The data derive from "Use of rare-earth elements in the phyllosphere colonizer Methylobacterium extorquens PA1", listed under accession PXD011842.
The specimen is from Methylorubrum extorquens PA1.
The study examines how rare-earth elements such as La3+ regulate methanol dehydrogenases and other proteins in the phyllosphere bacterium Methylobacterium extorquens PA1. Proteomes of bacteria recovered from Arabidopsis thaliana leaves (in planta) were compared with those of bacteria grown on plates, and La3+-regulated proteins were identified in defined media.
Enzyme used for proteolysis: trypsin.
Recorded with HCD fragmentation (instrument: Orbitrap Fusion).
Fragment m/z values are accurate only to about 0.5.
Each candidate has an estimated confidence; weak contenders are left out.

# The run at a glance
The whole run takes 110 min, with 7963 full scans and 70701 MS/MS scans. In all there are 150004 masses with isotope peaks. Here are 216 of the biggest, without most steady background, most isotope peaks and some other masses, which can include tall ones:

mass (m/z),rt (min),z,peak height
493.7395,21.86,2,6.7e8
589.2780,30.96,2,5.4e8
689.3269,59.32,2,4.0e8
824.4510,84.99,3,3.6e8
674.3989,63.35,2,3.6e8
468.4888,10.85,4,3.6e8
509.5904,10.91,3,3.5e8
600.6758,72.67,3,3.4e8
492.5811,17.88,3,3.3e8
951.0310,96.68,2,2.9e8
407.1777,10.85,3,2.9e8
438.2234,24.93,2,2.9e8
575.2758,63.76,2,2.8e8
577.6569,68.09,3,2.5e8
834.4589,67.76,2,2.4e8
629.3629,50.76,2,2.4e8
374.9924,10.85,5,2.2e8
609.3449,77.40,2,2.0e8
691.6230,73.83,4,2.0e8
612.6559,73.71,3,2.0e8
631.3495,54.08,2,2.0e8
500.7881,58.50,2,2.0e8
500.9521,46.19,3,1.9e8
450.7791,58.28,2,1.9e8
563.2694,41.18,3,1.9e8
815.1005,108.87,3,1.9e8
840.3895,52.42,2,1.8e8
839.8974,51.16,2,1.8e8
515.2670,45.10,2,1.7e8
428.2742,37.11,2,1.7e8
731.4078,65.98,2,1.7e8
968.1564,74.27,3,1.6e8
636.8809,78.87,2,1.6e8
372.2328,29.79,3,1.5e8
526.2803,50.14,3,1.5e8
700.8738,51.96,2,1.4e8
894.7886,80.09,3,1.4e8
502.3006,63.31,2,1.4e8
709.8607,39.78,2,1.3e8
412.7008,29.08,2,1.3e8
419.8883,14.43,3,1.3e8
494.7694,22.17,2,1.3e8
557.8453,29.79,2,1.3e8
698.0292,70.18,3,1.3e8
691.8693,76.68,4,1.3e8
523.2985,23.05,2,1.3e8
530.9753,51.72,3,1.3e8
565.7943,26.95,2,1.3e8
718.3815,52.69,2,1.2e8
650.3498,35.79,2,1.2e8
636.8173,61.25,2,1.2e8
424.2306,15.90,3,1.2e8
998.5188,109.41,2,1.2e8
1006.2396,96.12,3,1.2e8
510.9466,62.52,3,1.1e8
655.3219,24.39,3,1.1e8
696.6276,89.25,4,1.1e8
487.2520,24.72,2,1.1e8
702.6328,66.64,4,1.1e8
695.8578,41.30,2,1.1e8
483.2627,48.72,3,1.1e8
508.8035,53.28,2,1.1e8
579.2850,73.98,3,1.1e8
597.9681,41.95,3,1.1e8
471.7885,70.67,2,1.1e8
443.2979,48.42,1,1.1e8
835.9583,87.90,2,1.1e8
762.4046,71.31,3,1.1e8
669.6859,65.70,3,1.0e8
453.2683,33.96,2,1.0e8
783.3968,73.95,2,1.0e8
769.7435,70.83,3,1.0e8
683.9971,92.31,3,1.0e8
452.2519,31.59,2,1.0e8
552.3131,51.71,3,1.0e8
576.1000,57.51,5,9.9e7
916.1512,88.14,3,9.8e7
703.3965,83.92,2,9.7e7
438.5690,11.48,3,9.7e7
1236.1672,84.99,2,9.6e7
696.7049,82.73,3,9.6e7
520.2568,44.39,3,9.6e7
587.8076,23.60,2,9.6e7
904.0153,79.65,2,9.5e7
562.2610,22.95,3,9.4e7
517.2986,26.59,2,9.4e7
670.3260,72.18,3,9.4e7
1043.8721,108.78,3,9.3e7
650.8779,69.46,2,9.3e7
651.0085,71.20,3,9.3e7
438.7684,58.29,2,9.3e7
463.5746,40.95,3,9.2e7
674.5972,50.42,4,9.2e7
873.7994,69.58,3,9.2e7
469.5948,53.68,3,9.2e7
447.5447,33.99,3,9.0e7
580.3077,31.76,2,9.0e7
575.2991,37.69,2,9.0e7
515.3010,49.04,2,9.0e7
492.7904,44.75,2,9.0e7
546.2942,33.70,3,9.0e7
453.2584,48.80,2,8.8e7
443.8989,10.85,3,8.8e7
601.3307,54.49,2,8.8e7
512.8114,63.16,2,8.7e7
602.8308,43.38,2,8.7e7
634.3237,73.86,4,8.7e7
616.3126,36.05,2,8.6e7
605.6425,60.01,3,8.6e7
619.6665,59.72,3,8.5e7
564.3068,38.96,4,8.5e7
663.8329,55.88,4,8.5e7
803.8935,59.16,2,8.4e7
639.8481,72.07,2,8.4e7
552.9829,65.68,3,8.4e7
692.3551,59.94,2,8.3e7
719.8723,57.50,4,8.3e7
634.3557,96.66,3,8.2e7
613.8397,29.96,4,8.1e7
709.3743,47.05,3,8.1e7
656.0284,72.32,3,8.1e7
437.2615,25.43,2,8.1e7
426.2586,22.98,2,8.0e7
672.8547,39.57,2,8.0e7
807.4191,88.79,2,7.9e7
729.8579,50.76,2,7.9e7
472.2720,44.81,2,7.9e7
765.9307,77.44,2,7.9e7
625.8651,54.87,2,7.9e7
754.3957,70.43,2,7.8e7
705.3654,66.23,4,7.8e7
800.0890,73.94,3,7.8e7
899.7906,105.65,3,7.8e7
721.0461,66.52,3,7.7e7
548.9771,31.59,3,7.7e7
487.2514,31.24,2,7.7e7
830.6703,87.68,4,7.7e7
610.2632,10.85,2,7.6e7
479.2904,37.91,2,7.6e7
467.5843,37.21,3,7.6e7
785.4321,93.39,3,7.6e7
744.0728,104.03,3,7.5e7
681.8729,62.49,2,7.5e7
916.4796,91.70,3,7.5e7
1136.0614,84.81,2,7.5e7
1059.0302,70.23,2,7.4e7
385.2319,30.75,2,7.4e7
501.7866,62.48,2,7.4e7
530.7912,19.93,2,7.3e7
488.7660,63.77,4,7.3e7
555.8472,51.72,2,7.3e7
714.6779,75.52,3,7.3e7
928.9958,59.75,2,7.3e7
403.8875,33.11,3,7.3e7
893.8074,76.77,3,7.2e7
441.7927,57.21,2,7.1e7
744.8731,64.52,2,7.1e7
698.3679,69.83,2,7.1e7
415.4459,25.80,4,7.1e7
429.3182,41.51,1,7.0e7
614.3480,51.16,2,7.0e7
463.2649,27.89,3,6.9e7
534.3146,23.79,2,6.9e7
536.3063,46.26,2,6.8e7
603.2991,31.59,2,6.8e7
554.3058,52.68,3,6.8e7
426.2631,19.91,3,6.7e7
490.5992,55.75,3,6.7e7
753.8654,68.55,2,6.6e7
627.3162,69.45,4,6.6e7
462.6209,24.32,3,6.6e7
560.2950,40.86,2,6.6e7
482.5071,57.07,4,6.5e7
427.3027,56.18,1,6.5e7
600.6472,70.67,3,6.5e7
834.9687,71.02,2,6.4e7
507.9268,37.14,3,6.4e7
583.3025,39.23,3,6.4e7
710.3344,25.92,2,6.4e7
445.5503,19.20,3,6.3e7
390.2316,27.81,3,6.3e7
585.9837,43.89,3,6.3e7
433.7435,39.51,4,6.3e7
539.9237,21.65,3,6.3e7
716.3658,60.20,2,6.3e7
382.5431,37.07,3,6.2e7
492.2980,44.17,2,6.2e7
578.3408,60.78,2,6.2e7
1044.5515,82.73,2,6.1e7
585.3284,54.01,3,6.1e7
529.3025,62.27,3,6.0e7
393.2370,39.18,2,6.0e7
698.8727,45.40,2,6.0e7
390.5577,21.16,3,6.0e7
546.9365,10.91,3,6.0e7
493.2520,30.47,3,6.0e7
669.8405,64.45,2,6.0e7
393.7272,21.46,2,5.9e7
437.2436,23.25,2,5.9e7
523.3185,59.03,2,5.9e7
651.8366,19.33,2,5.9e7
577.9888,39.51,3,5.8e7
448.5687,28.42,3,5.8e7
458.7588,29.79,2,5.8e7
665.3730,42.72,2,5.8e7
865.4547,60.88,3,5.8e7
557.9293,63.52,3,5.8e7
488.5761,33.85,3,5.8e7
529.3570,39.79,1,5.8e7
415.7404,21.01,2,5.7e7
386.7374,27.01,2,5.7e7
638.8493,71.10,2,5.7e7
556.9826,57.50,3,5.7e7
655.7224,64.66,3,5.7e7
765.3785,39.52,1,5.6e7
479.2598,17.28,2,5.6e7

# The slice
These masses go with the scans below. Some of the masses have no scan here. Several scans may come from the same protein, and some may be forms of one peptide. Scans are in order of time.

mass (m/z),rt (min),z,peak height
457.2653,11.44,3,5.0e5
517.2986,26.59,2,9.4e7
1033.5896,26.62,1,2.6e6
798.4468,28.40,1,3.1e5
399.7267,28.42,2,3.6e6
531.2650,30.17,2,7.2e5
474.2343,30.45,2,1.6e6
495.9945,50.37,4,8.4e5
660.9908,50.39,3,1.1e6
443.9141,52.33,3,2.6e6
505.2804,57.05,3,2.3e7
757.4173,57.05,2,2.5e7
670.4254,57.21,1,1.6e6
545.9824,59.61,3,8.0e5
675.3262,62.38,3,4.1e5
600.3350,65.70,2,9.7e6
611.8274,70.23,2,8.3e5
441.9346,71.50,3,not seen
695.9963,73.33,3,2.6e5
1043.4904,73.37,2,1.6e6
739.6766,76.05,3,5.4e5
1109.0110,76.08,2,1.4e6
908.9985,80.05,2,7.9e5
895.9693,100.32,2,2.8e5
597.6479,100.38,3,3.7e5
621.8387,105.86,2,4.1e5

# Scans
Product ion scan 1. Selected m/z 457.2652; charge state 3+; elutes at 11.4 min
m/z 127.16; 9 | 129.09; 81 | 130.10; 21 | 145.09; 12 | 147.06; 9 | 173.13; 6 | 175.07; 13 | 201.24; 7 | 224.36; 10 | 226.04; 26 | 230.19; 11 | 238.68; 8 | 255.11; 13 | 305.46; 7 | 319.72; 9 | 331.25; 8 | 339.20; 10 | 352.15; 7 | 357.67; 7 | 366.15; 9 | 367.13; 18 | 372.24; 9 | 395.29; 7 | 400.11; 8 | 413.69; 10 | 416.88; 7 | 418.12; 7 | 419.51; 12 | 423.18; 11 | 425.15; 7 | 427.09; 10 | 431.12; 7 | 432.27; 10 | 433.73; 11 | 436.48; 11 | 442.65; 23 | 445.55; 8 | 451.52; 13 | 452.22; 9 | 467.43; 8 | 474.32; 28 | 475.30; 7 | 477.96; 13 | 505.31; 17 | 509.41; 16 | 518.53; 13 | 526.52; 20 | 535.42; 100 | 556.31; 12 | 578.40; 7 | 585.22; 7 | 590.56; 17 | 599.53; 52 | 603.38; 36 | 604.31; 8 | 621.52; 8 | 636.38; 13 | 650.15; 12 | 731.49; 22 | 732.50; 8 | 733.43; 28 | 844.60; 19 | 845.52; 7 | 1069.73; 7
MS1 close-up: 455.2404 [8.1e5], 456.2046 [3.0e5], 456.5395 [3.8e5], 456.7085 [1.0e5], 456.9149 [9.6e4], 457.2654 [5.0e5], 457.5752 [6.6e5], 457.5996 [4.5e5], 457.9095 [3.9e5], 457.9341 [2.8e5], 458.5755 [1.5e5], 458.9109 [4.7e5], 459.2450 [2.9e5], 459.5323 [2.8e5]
Ions assigned: 175.07 = y1+, 474.32 = y4+, 603.38 = y5+, 731.49 = y6+, 366.15 = y6++, 844.60 = y7+, 423.18 = y7++, 1069.73 = y9+, 535.42 = y9++, 599.53 = y10++, 400.11 = y10+++, 650.15 = y11++, 433.73 = y11+++, 173.13 = b2+, 477.96 = y8-H2O++, 509.41 = b5-NH3+, 145.09 = a2+, 526.52 = y9-H2O++ or b5+, 451.52 = p-H2O+++, 604.31 = y5+ isotope, 732.50 = y6+ isotope, 845.52 = y7+ isotope
Match: ATKPQIKEAVER
ID confidence: firm, 99%
Alternative assignments: none in contention
Source protein: Large ribosomal subunit protein uL23 (rplW, A9W4Q3, Methylorubrum extorquens)

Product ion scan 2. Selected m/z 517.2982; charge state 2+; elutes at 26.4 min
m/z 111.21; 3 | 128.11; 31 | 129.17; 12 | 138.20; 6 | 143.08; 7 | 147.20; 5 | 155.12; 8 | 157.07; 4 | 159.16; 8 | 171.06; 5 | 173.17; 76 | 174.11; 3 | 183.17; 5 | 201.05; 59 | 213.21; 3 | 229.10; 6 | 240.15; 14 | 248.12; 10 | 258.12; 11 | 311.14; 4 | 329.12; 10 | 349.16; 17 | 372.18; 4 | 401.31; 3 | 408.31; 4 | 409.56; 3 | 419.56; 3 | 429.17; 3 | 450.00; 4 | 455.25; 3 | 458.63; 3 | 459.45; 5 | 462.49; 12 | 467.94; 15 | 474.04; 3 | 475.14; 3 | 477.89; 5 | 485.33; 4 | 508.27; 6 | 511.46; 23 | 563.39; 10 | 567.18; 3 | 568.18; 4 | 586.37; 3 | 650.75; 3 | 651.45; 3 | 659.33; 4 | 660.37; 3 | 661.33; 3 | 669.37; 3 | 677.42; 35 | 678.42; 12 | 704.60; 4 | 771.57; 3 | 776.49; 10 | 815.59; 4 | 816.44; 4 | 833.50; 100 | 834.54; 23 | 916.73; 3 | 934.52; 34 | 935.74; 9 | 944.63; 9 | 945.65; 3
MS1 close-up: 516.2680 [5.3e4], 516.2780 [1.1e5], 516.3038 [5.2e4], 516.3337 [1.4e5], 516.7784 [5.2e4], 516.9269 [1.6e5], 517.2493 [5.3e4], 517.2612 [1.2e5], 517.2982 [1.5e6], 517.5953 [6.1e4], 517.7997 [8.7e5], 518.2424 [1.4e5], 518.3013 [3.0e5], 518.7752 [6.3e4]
Ions assigned: 147.20 = y1+, 248.12 = y2+, 349.16 = y3+, 462.49 = y4+, 563.39 = y5+, 677.42 = y6+, 776.49 = y7+, 833.50 = y8+, 934.52 = y9+, 467.94 = y9++, 201.05 = b2+, 258.12 = b3+, 659.33 = y6-H2O+, 816.44 = y8-NH3+, 183.17 = b2-H2O+, 240.15 = b3-H2O+, 173.17 = a2+, 508.27 = p-H2O++, 678.42 = y6+ isotope, 834.54 = y8+ isotope
Match: VTGVNTLTTK
ID confidence: firm, 99%
Alternative assignments: none in contention
Source protein: Large ribosomal subunit protein uL23 (rplW, A9W4Q3, Methylorubrum extorquens)

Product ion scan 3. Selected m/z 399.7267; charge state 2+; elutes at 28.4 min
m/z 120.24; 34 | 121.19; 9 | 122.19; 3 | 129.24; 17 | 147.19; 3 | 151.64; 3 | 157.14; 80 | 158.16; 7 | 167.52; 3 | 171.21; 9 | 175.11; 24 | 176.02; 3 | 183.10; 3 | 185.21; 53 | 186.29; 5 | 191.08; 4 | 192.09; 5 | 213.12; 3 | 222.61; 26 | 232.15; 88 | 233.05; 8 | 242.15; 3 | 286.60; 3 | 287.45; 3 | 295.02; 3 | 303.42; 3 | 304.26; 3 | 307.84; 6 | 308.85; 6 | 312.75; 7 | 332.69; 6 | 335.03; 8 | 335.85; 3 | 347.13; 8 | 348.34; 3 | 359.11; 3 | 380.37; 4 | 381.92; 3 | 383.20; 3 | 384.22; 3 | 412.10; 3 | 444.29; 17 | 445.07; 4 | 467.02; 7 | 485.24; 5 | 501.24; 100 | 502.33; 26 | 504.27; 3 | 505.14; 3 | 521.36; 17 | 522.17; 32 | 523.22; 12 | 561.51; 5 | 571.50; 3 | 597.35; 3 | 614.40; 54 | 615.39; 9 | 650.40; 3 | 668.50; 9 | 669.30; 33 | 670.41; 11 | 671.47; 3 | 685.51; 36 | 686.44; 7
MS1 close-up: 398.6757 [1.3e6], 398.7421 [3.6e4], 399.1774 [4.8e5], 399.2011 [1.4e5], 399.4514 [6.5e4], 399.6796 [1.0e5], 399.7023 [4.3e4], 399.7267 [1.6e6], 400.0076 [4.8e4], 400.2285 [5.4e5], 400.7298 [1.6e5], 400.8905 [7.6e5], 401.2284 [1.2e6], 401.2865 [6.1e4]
Ions assigned: 175.11 = y1+, 232.15 = y2+, 347.13 = y3+, 444.29 = y4+, 222.61 = y4++, 501.24 = y5+, 614.40 = y6+, 685.51 = y7+, 185.21 = b2+, 597.35 = y6-NH3+, 157.14 = a2+, 502.33 = y5+ isotope, 615.39 = y6+ isotope, 686.44 = y7+ isotope
Match: IAIGPDGR
ID confidence: firm, 99%
Alternative assignments: none in contention
Source protein: Exodeoxyribonuclease 7 small subunit (xseB, B7KQR0, Methylorubrum extorquens)

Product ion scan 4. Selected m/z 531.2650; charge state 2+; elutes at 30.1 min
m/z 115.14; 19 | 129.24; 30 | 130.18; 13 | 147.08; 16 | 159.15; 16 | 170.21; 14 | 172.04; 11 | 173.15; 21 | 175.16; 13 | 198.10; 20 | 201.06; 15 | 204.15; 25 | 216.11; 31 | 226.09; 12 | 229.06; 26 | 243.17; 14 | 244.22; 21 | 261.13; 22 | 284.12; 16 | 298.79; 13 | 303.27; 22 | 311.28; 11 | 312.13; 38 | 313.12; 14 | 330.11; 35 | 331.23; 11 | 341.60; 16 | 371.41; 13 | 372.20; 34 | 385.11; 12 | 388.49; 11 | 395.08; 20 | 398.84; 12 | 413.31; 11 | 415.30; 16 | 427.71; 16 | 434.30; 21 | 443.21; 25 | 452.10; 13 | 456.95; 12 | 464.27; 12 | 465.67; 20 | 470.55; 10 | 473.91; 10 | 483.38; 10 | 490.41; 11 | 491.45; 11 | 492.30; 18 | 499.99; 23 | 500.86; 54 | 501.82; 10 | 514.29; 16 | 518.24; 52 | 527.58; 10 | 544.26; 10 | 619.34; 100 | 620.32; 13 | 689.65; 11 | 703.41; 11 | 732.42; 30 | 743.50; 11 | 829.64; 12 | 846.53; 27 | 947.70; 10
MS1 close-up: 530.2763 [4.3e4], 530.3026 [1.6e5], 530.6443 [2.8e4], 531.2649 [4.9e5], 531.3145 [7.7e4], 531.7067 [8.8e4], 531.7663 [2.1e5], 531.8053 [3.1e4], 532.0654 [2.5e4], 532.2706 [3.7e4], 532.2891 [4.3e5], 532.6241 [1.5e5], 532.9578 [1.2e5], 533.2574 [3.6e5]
Ions assigned: 147.08 = y1+, 261.13 = y2+, 518.24 = y4+, 619.34 = y5+, 732.42 = y6+, 846.53 = y7+, 115.14 = b1+, 216.11 = b2+, 330.11 = b3+, 443.21 = b4+, 544.26 = b5+, 243.17 = y2-H2O+, 372.20 = y3-NH3+, 198.10 = b2-H2O+, 312.13 = b3-H2O+, 620.32 = y5+ isotope
Match: [Carbamyl]-ATNLTEQNK
ID confidence: good, 90%
Alternative assignments: none in contention
Source protein: Large ribosomal subunit protein uL23 (rplW, A9W4Q3, Methylorubrum extorquens)

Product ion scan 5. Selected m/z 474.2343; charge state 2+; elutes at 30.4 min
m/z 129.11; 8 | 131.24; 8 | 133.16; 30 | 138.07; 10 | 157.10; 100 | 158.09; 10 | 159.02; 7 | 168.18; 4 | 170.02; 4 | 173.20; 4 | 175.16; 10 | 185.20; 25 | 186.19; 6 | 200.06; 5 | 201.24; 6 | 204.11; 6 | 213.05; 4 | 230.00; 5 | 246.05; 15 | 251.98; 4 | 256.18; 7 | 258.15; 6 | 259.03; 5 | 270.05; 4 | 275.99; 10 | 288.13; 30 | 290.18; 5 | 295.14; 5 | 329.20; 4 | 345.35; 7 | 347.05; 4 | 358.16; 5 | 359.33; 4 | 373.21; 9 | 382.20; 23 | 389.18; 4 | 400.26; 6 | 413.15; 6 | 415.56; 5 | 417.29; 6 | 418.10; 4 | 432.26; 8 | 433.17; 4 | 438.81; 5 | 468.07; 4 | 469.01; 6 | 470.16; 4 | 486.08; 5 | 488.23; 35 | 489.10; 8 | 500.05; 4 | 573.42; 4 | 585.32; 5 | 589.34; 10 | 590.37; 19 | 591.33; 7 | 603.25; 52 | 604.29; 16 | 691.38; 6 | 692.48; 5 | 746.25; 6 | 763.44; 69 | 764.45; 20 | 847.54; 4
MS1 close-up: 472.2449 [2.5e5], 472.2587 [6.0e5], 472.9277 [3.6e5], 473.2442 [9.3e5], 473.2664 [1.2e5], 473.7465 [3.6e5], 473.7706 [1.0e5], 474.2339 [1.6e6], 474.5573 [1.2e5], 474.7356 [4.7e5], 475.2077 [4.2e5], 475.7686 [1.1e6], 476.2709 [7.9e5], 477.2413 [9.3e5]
Ions assigned: 175.16 = y1+, 288.13 = y2+, 417.29 = y3+, 488.23 = y4+, 603.25 = y5+, 763.44 = y6+, 382.20 = y6++, 185.20 = b2+, 345.35 = b3+, 400.26 = y3-NH3+, 585.32 = y5-H2O+, 373.21 = y6-H2O++, 157.10 = a2+ or y1-H2O+, 489.10 = y4+ isotope, 604.29 = y5+ isotope, 764.45 = y6+ isotope
Match: ALC[Carbamidomethyl]DAELR
ID confidence: firm, 99%
Alternative assignments: none in contention
Source protein: Beta-hydroxyacyl-(Acyl-carrier-protein) dehydratase (FabZ-like) (BK022_12925, A0A1S1P5D7, Methylorubrum extorquens)

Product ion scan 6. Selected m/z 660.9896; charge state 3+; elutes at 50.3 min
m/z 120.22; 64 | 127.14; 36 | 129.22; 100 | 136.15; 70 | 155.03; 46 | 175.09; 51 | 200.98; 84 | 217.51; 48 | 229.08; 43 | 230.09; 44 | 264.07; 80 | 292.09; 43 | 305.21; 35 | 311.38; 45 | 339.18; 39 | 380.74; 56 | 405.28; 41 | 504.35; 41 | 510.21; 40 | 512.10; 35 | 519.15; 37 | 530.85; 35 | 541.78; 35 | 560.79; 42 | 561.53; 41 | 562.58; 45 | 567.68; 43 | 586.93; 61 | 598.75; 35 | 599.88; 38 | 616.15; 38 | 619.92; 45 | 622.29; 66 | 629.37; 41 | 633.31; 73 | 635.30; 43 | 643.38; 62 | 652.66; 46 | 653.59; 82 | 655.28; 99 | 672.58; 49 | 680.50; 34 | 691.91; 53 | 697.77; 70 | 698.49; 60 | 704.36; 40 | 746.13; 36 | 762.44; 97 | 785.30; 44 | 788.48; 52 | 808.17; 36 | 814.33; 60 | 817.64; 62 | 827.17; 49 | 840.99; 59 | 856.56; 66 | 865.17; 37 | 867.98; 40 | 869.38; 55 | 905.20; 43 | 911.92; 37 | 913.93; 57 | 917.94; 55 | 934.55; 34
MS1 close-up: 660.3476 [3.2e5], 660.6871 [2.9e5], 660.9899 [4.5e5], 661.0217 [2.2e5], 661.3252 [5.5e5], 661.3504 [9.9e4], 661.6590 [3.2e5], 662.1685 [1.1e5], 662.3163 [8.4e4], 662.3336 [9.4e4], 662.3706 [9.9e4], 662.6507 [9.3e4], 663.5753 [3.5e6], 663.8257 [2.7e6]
Ions assigned: 175.09 = y1+, 561.53 = y4+, 698.49 = y5+, 785.30 = y6+, 856.56 = y7+, 510.21 = y8++, 691.91 = y11++, 814.33 = y13++, 913.93 = y15++, 155.03 = b2+, 127.14 = a2+, 655.28 = p-H2O+++, 136.15 = Imm-Y
Match: GPEAEDHILYASHTVWR
ID confidence: firm, 99%
Alternative assignments: none in contention
Source protein: Antibiotic biosynthesis monooxygenase (BK022_06190, A0A1S1P6U2, Methylorubrum extorquens)

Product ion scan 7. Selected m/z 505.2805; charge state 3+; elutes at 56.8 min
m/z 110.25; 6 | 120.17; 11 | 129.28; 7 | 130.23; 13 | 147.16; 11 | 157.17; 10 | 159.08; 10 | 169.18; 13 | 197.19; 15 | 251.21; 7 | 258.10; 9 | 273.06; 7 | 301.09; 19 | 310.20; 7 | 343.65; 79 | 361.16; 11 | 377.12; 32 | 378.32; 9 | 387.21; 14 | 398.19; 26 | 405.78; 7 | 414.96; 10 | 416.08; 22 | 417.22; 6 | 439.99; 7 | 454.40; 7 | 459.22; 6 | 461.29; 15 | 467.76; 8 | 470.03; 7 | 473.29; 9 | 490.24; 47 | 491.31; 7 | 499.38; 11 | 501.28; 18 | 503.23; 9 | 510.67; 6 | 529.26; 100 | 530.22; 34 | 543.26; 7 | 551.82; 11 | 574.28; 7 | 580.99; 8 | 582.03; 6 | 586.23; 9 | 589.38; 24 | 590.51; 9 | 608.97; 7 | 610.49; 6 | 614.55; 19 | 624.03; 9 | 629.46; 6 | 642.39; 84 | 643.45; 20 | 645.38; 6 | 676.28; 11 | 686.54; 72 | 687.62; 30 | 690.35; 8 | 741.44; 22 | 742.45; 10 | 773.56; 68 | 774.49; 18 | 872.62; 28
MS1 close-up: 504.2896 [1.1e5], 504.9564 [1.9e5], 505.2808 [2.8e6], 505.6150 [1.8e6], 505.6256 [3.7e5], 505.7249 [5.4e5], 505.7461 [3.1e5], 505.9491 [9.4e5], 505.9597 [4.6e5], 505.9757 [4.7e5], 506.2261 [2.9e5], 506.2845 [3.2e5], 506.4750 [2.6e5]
Ions assigned: 147.16 = y1+, 377.12 = y3+, 490.24 = y4+, 589.38 = y5+, 686.54 = y6+, 343.65 = y6++, 773.56 = y7+, 387.21 = y7++, 872.62 = y8+, 301.09 = b2+, 416.08 = b3+, 529.26 = b4+, 642.39 = b5+, 741.44 = b6+, 414.96 = b7++, 258.10 = y2-H2O+, 473.29 = y4-NH3+, 398.19 = b3-H2O+, 405.78 = b7-H2O++, 454.40 = b8-H2O++, 273.06 = a2+, 501.28 = a4+, 499.38 = p-H2O+++, 417.22 = b3+ isotope, 491.31 = y4+ isotope, 530.22 = b4+ isotope, 590.51 = y5+ isotope, 643.45 = b5+ isotope, 687.62 = y6+ isotope, 742.45 = b6+ isotope, 774.49 = y7+ isotope
Match: HYDIIVSPVITEK
ID confidence: firm, 99%
Alternative assignments: none in contention
Source protein: Large ribosomal subunit protein uL23 (rplW, A9W4Q3, Methylorubrum extorquens)

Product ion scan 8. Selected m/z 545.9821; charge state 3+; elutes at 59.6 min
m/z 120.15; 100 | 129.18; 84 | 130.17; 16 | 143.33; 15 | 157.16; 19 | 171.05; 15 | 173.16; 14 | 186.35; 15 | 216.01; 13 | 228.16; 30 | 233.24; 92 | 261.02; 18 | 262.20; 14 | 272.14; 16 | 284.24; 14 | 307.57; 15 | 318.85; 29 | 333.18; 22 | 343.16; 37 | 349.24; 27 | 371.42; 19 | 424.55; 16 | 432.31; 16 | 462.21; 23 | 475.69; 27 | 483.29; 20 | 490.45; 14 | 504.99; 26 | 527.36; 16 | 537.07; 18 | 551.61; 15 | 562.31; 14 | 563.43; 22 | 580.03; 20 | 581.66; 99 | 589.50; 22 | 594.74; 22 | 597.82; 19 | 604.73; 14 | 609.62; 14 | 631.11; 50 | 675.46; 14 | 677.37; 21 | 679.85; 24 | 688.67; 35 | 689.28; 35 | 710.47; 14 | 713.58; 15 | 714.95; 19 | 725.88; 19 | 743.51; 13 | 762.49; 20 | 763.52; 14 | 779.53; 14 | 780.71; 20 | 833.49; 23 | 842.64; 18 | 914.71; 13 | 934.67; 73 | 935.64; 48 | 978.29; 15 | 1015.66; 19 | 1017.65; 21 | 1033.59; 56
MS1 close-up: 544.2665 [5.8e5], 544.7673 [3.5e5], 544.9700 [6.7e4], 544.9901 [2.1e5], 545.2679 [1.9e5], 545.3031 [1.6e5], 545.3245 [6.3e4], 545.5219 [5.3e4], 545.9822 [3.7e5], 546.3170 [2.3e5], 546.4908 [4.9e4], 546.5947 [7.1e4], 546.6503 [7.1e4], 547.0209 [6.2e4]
Against scan 2, the neutral mass is about 602.34 Da heavier. The peaks in common include scan 2's y3+, y4+, y5+, y6+, y8+ and y9+.
Ions assigned: 349.24 = y3+, 462.21 = y4+, 563.43 = y5+, 677.37 = y6+, 833.49 = y8+, 934.67 = y9+, 1033.59 = y10+, 581.66 = y11++, 631.11 = y12++, 688.67 = y13++, 261.02 = b2+, 129.18 = y1-H2O+, 233.24 = a2+, 120.15 = Imm-F, 935.64 = y9+ isotope
Match: LFDVKVTGVNTLTTK
ID confidence: firm, 99%
Alternative assignments: none in contention
Source protein: Large ribosomal subunit protein uL23 (rplW, A9W4Q3, Methylorubrum extorquens)

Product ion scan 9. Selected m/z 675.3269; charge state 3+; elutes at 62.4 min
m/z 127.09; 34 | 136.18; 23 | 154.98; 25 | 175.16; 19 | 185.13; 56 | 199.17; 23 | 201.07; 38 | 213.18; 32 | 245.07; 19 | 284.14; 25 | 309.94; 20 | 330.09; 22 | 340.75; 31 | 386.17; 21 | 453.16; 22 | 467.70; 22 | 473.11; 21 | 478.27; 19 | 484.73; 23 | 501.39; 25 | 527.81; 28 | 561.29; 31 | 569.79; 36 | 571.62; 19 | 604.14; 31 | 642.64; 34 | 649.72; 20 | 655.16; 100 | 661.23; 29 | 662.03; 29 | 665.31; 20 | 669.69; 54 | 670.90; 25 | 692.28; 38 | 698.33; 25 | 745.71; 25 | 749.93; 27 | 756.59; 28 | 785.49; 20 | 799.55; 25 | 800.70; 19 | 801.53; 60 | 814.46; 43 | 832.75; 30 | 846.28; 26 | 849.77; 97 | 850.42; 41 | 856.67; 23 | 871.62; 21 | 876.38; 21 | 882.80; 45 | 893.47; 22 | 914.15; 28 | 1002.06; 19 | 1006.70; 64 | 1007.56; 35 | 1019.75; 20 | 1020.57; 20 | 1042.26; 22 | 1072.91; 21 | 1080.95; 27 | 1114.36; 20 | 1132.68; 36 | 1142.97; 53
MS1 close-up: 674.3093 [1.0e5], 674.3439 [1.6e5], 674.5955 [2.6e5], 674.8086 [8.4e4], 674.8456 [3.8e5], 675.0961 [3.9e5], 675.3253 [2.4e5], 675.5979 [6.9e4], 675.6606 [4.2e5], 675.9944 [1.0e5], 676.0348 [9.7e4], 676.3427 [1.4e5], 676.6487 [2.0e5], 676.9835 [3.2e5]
Against scan 6, the neutral mass is about 43.01 Da heavier. The peaks in common include that scan's y1+, y4+, y5+, y6+, y7+, y11++ and y15++.
Ions assigned: 175.16 = y1+, 561.29 = y4+, 698.33 = y5+, 785.49 = y6+, 856.67 = y7+, 1019.75 = y8+, 340.75 = y8+++, 1132.68 = y9+, 692.28 = y11++, 849.77 = y14++, 914.15 = y15++, 832.75 = b15++, 669.69 = p-H2O+++, 136.18 = Imm-Y
Match: [Carbamyl]-GPEAEDHILYASHTVWR
ID confidence: fair, 75%
Alternative assignments: none in contention
Source protein: Antibiotic biosynthesis monooxygenase (BK022_06190, A0A1S1P6U2, Methylorubrum extorquens), if the peptide is right

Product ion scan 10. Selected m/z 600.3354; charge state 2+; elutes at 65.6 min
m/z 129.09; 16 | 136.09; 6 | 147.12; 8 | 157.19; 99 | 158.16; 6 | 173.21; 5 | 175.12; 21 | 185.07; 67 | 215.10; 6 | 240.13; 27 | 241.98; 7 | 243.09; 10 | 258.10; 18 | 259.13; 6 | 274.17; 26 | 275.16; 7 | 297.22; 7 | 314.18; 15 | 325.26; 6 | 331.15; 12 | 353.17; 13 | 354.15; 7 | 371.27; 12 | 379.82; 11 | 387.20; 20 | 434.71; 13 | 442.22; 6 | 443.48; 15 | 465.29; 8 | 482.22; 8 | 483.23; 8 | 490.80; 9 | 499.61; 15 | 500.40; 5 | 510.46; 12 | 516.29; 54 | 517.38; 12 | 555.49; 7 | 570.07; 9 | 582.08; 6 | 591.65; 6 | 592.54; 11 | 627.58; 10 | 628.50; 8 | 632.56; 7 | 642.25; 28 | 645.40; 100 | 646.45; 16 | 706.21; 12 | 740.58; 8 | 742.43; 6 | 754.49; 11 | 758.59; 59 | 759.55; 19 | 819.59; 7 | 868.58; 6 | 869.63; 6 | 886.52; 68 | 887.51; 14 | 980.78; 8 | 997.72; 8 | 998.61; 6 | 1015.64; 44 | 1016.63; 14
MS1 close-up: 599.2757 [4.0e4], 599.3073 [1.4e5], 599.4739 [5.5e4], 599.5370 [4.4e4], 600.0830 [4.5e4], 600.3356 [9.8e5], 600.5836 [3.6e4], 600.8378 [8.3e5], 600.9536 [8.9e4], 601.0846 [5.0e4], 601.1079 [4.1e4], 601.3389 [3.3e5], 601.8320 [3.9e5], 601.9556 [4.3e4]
Ions assigned: 175.12 = y1+, 274.17 = y2+, 387.20 = y3+, 516.29 = y4+, 645.40 = y5+, 758.59 = y6+, 379.82 = y6++, 886.52 = y7+, 1015.64 = y8+, 185.07 = b2+, 314.18 = b3+, 442.22 = b4+, 740.58 = y6-H2O+, 868.58 = y7-H2O+, 157.19 = a2+, 517.38 = y4+ isotope, 646.45 = y5+ isotope, 759.55 = y6+ isotope, 887.51 = y7+ isotope, 1016.63 = y8+ isotope
Match: ALEQLEEIVR
ID confidence: firm, 99%
Alternative assignments: none in contention
Source protein: Exodeoxyribonuclease 7 small subunit (xseB, B7KQR0, Methylorubrum extorquens)

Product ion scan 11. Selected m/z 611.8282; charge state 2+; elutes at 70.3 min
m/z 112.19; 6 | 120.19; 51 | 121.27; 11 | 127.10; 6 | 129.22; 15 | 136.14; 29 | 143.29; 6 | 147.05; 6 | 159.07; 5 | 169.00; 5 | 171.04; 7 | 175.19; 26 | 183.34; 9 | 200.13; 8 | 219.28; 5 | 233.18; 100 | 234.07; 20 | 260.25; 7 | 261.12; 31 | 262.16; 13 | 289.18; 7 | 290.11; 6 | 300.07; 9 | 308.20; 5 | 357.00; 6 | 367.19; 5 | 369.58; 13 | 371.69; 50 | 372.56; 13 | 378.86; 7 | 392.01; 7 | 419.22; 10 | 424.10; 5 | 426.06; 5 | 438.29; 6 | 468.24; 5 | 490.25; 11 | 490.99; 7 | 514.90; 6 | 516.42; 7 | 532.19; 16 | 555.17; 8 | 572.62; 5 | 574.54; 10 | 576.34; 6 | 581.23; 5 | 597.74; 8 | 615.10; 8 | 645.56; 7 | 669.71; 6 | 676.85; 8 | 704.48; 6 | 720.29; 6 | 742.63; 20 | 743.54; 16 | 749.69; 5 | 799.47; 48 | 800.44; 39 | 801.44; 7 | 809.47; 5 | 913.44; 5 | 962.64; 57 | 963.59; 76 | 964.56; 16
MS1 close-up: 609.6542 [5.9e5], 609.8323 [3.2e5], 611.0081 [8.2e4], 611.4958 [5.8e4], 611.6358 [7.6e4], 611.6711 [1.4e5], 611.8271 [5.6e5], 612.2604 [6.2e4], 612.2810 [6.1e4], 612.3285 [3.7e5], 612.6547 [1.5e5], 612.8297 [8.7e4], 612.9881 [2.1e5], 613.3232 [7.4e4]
Ions assigned: 175.19 = y1+, 419.22 = y3+, 532.19 = y4+, 645.56 = y5+, 742.63 = y6+, 371.69 = y6++, 799.47 = y7+, 962.64 = y8+, 261.12 = b2+, 424.10 = b3+, 233.18 = a2+, 136.14 = Imm-Y
Match: FIYGPLLEDR
ID confidence: firm, 99%
Alternative assignments: none in contention
Source protein: ABC1 atypical kinase-like domain-containing protein (TK0001_3036, A0A2N9AQN0, Methylorubrum extorquens)

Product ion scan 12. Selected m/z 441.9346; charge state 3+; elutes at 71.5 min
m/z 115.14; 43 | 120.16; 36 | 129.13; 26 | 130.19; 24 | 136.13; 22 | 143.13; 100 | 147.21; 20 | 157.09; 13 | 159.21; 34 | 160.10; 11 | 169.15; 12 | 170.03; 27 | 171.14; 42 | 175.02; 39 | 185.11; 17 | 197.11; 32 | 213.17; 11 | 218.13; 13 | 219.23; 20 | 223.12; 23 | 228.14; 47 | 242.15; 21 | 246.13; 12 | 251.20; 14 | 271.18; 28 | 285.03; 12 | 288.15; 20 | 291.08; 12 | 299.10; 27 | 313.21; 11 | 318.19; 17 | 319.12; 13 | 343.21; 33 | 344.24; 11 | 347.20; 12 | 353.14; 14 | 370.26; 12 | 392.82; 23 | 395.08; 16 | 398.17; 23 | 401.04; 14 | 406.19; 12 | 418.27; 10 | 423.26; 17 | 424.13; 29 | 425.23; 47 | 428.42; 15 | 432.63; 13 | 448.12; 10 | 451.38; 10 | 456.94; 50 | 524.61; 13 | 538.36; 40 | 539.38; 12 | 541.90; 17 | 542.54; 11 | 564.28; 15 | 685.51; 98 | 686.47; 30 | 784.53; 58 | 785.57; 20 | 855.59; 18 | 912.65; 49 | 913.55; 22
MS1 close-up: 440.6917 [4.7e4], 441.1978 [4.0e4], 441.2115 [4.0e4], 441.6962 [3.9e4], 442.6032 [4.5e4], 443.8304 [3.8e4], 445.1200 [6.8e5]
Ions assigned: 175.02 = y1+, 288.15 = y2+, 425.23 = y3+, 213.17 = y3++, 538.36 = y4+, 685.51 = y5+, 784.53 = y6+, 392.82 = y6++, 855.59 = y7+, 428.42 = y7++, 912.65 = y8+, 456.94 = y8++, 541.90 = y10++, 143.13 = b2+, 242.15 = b3+, 299.10 = b4+, 157.09 = y1-H2O+, 115.14 = a2+, 120.16 = Imm-F, 539.38 = y4+ isotope, 686.47 = y5+ isotope, 785.57 = y6+ isotope, 913.55 = y8+ isotope
Match: AAVGLGAVFLHLR
ID confidence: firm, 99%
Alternative assignments: none in contention
Source protein: ABC1 atypical kinase-like domain-containing protein (TK0001_3036, A0A2N9AQN0, Methylorubrum extorquens)

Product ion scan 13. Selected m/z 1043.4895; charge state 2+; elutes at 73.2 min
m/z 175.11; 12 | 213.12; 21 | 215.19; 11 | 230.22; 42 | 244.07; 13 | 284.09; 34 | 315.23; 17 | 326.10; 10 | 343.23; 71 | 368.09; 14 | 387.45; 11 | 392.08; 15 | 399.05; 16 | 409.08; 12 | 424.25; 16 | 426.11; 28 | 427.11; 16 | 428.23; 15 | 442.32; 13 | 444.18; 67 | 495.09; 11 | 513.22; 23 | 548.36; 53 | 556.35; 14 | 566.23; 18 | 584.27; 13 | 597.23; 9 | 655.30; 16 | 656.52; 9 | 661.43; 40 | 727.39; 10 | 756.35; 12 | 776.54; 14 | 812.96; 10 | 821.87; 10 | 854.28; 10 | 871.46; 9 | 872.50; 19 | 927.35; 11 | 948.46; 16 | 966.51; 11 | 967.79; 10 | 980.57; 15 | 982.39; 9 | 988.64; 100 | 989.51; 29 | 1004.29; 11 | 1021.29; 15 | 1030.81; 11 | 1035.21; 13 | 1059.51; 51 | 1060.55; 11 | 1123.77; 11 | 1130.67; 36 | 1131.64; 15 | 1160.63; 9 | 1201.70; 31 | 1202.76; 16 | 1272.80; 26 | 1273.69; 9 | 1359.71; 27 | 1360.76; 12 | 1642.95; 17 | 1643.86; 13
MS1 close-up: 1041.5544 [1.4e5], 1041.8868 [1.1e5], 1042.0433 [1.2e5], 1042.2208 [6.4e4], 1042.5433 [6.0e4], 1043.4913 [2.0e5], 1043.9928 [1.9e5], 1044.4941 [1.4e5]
Ions assigned: 175.11 = y1+, 548.36 = y4+, 661.43 = y5+, 776.54 = y6+, 988.64 = y8+, 1059.51 = y9+, 1130.67 = y10+, 1201.70 = y11+, 1272.80 = y12+, 1359.71 = y13+, 1642.95 = y16+, 872.50 = y17++, 230.22 = b2+, 343.23 = b3+, 444.18 = b4+, 727.39 = b7+, 213.12 = b2-NH3+, 315.23 = a3+, 989.51 = y8+ isotope, 1060.55 = y9+ isotope, 1131.64 = y10+ isotope, 1202.76 = y11+ isotope, 1273.69 = y12+ isotope, 1360.76 = y13+ isotope, 1643.86 = y16+ isotope
Match: NDLTPDASAAAAPDDLPFER
ID confidence: firm, 99%
Alternative assignments: none in contention
Source protein: Exodeoxyribonuclease 7 small subunit (xseB, B7KQR0, Methylorubrum extorquens)

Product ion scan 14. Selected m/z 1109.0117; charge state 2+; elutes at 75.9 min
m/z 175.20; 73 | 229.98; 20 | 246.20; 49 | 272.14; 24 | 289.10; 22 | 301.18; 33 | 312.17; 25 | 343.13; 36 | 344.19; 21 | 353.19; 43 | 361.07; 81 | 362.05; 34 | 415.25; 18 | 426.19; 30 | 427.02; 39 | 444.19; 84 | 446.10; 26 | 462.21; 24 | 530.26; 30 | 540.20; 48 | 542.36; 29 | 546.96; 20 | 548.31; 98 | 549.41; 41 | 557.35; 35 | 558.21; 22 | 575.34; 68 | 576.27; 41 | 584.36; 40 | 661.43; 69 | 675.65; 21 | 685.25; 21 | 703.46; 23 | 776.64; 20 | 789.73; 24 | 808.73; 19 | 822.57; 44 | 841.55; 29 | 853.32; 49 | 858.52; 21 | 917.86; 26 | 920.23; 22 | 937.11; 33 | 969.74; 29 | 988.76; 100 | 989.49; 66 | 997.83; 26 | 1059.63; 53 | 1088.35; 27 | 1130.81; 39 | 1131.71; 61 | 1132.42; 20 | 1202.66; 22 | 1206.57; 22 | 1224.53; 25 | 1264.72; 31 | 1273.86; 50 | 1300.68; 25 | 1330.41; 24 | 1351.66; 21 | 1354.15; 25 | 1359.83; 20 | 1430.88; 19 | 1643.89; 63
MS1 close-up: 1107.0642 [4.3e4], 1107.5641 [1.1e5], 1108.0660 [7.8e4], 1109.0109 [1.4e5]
Against scan 13, this peptide measures about 131.04 Da heavier. The peaks in common include scan 13's y1+, y4+, y5+, y6+, y8+, y9+, y10+ and y13+. Moved by the same mass: that scan's b2+ to 361.07 (b3+ here), b4+ to 575.34 (b5+ here), b7+ to 858.52 (b8+ here).
Ions assigned: 175.20 = y1+, 548.31 = y4+, 661.43 = y5+, 776.64 = y6+, 988.76 = y8+, 1059.63 = y9+, 1130.81 = y10+, 1359.83 = y13+, 1430.88 = y14+, 246.20 = b2+, 361.07 = b3+, 575.34 = b5+, 858.52 = b8+, 920.23 = y18-H2O++, 343.13 = b3-H2O+, 557.35 = b5-H2O+, 841.55 = b8-NH3+, 549.41 = y4+ isotope
Match: MNDLTPDASAAAAPDDLPFER
ID confidence: firm, 98%
Alternative assignments: none in contention
Source protein: Exodeoxyribonuclease 7 small subunit (xseB, B7KQR0, Methylorubrum extorquens)

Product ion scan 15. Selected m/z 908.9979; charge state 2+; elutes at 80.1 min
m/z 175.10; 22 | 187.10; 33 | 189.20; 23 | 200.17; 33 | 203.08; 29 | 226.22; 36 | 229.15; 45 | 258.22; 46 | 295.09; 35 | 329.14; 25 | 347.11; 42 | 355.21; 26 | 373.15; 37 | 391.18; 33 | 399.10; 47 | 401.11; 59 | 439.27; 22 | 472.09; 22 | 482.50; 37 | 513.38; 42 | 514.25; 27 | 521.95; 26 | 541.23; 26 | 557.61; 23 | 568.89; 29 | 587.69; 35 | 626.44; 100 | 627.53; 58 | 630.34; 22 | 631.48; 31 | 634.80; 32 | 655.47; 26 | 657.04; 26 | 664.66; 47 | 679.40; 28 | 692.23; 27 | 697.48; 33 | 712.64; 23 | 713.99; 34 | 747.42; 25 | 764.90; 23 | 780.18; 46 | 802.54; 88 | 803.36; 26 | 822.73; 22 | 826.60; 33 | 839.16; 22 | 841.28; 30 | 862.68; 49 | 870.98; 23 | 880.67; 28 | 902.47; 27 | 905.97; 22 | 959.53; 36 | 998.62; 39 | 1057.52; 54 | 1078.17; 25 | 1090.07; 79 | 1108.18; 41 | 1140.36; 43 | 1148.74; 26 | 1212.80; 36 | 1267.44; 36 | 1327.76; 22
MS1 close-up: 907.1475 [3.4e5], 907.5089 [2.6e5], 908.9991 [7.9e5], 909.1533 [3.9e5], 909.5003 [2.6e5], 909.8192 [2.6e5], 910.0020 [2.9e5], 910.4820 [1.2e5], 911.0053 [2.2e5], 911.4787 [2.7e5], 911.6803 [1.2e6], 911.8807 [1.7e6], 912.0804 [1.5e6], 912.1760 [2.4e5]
Ions assigned: 189.20 = y2+, 391.18 = y4+, 200.17 = b2+, 513.38 = b5+, 626.44 = b6+, 697.48 = b7+, 826.60 = b8+, 998.62 = b10+, 1212.80 = b12+, 1327.76 = b13+, 679.40 = b7-H2O+
Match: KAIVTLAEGDTIDVTTGL
ID confidence: firm, 99%
Alternative assignments: none in contention
Source protein: Large ribosomal subunit protein uL23 (rplW, A9W4Q3, Methylorubrum extorquens)

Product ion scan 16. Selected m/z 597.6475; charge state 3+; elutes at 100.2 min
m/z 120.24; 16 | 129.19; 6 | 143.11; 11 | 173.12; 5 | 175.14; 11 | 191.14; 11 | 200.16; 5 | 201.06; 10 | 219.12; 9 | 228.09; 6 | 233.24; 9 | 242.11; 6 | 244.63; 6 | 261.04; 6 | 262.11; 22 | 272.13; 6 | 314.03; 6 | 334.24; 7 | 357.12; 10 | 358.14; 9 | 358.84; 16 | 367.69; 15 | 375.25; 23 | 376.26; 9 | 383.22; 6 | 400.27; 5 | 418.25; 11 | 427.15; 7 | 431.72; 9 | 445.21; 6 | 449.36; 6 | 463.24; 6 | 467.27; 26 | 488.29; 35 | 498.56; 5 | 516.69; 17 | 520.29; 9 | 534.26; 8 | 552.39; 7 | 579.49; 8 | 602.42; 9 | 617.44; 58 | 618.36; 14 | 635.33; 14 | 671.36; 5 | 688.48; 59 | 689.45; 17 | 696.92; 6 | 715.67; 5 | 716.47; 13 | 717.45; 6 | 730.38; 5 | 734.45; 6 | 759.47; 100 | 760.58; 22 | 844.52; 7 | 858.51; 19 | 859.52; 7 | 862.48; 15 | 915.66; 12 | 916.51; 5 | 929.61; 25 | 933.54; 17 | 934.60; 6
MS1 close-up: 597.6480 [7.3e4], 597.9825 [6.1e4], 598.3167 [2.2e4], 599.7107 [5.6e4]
Ions assigned: 175.14 = y1+, 262.11 = y2+, 375.25 = y3+, 488.29 = y4+, 617.44 = y5+, 688.48 = y6+, 759.47 = y7+, 858.51 = y8+, 929.61 = y9+, 219.12 = b2+, 334.24 = b3+, 463.24 = b4+, 534.26 = b5+, 635.33 = b6+, 734.45 = b7+, 862.48 = b8+, 431.72 = b8++, 933.54 = b9+, 467.27 = b9++, 516.69 = b10++, 552.39 = b11++, 445.21 = b4-H2O+, 844.52 = b8-H2O+, 191.14 = a2+, 618.36 = y5+ isotope, 689.45 = y6+ isotope, 760.58 = y7+ isotope, 859.52 = y8+ isotope, 934.60 = b9+ isotope
Match: FADEATVQAVAAEILSR
ID confidence: firm, 99%
Alternative assignments: none in contention
Source protein: Carbamoyltransferase (KEC54_18150, A0AAX3WCX8, Methylorubrum extorquens)

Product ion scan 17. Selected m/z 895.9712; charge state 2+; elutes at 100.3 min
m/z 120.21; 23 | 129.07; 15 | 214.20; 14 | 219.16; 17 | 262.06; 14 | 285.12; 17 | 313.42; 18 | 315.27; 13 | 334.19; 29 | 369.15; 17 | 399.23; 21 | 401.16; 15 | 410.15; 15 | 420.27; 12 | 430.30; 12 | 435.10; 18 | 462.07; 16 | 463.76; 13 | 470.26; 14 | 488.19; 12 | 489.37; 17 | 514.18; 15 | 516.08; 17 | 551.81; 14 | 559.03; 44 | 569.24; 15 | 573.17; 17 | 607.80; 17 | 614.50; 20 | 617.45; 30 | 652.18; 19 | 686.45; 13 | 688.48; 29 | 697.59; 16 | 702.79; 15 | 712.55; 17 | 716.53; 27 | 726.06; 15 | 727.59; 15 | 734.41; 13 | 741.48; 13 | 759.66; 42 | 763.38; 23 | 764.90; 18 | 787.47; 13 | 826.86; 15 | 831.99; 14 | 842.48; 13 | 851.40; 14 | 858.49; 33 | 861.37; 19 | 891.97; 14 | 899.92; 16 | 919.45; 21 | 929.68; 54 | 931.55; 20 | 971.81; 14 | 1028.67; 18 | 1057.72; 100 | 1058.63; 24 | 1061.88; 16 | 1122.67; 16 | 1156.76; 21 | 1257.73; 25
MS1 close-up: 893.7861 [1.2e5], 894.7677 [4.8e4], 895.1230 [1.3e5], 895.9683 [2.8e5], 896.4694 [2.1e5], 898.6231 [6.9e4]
Same neutral mass as scan 16, at another charge and at about the same time. The peaks in common include scan 16's b2+, b3+, b7+, y5+, y6+, y7+, y8+ and y9+.
Ions assigned: 617.45 = y5+, 688.48 = y6+, 759.66 = y7+, 858.49 = y8+, 929.68 = y9+, 1057.72 = y10+, 1156.76 = y11+, 1257.73 = y12+, 219.16 = b2+, 334.19 = b3+, 734.41 = b7+, 741.48 = y7-H2O+, 1058.63 = y10+ isotope
Match: FADEATVQAVAAEILSR
ID confidence: firm, 99%
Alternative assignments: none in contention
Source protein: Carbamoyltransferase (KEC54_18150, A0AAX3WCX8, Methylorubrum extorquens)

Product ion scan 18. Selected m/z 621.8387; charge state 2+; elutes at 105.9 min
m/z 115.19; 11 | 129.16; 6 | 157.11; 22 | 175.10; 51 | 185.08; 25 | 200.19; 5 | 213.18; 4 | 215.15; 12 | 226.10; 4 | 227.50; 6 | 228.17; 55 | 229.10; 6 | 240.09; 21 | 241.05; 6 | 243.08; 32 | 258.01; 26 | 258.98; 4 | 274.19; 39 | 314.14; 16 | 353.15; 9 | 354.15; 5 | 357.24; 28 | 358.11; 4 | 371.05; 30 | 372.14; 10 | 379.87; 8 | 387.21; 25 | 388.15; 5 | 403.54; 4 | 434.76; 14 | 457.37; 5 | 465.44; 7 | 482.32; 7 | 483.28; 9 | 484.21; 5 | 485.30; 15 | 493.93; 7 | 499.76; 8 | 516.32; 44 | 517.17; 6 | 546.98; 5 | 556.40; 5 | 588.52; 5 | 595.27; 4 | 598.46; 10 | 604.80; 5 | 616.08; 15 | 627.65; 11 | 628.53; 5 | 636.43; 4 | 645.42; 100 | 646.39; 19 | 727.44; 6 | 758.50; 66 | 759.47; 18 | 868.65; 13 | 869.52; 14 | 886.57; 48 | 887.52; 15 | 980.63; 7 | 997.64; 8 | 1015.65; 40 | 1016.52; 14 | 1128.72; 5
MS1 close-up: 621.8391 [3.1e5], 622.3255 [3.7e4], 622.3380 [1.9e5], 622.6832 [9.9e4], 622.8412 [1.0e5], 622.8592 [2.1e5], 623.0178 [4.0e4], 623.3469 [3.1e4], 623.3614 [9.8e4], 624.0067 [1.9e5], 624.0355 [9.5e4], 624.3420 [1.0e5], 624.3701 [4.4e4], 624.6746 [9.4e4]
Compared with scan 10, this peptide measures about 43.01 Da heavier. The peaks in common include scan 10's y2+, y3+, y4+, y5+, y6+, y6++, y7+ and y8+. Moved by the same mass: that scan's b2+ to 228.17, b3+ to 357.24, b4+ to 485.30.
Ions assigned: 175.10 = y1+, 274.19 = y2+, 387.21 = y3+, 516.32 = y4+, 645.42 = y5+, 758.50 = y6+, 379.87 = y6++, 886.57 = y7+, 1015.65 = y8+, 1128.72 = y9+, 115.19 = b1+, 228.17 = b2+, 357.24 = b3+, 485.30 = b4+, 598.46 = b5+, 727.44 = b6+, 157.11 = y1-H2O+, 869.52 = y7-NH3+, 434.76 = y7-H2O++, 997.64 = y8-H2O+, 200.19 = a2+, 457.37 = a4+, 358.11 = b3+ isotope, 388.15 = y3+ isotope, 517.17 = y4+ isotope, 646.39 = y5+ isotope, 759.47 = y6+ isotope, 887.52 = y7+ isotope, 1016.52 = y8+ isotope
Match: [Carbamyl]-ALEQLEEIVR
ID confidence: good, 90%
Alternative assignments: none in contention
Source protein: Exodeoxyribonuclease 7 small subunit (xseB, B7KQR0, Methylorubrum extorquens)

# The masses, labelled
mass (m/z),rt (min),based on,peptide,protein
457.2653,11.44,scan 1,ATKPQIKEAVER,rplW
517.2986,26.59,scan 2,VTGVNTLTTK,rplW
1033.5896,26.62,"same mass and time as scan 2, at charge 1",VTGVNTLTTK,rplW
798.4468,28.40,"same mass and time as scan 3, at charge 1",IAIGPDGR,xseB
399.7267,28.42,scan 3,IAIGPDGR,xseB
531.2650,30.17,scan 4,[Carbamyl]-ATNLTEQNK,rplW
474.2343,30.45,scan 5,ALC[Carbamidomethyl]DAELR,Beta-hydroxyacyl-(Acyl-carrier-protein) dehydratase (FabZ-like) (A0A1S1P5D7)
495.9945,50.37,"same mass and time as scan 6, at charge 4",GPEAEDHILYASHTVWR,Antibiotic biosynthesis monooxygenase (A0A1S1P6U2)
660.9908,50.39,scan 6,GPEAEDHILYASHTVWR,Antibiotic biosynthesis monooxygenase (A0A1S1P6U2)
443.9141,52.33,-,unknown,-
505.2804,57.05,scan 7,HYDIIVSPVITEK,rplW
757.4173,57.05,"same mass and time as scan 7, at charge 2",HYDIIVSPVITEK,rplW
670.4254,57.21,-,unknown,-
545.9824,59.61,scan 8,LFDVKVTGVNTLTTK,rplW
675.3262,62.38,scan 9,[Carbamyl]-GPEAEDHILYASHTVWR (uncertain),"Antibiotic biosynthesis monooxygenase (A0A1S1P6U2), if the peptide is right"
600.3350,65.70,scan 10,ALEQLEEIVR,xseB
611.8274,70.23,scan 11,FIYGPLLEDR,ABC1 atypical kinase-like domain-containing protein (A0A2N9AQN0)
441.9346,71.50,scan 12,AAVGLGAVFLHLR,ABC1 atypical kinase-like domain-containing protein (A0A2N9AQN0)
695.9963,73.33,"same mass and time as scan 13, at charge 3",NDLTPDASAAAAPDDLPFER,xseB
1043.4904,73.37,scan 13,NDLTPDASAAAAPDDLPFER,xseB
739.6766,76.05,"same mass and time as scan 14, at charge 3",MNDLTPDASAAAAPDDLPFER,xseB
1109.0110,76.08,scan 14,MNDLTPDASAAAAPDDLPFER,xseB
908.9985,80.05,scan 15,KAIVTLAEGDTIDVTTGL,rplW
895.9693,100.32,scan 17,FADEATVQAVAAEILSR,Carbamoyltransferase (A0AAX3WCX8)
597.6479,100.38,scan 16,FADEATVQAVAAEILSR,Carbamoyltransferase (A0AAX3WCX8)
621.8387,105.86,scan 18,[Carbamyl]-ALEQLEEIVR,xseB

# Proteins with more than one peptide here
- Scans 1, 2, 4, 7, 8 and 15: 6 peptides of Large ribosomal subunit protein uL23 (rplW, A9W4Q3, Methylorubrum extorquens). These scans cover residues 7-28, 37-63 and 81-98 of its 98 residues.
- Scans 3, 10, 13, 14 and 18: 4 peptides of Exodeoxyribonuclease 7 small subunit (xseB, B7KQR0, Methylorubrum extorquens). These scans cover residues 1-31 and 71-78 of its 88 residues.
- Scans 11 and 12: 2 peptides of ABC1 atypical kinase-like domain-containing protein (TK0001_3036, A0A2N9AQN0, Methylorubrum extorquens). These scans cover residues 354-363 and 406-418 of its 456 residues.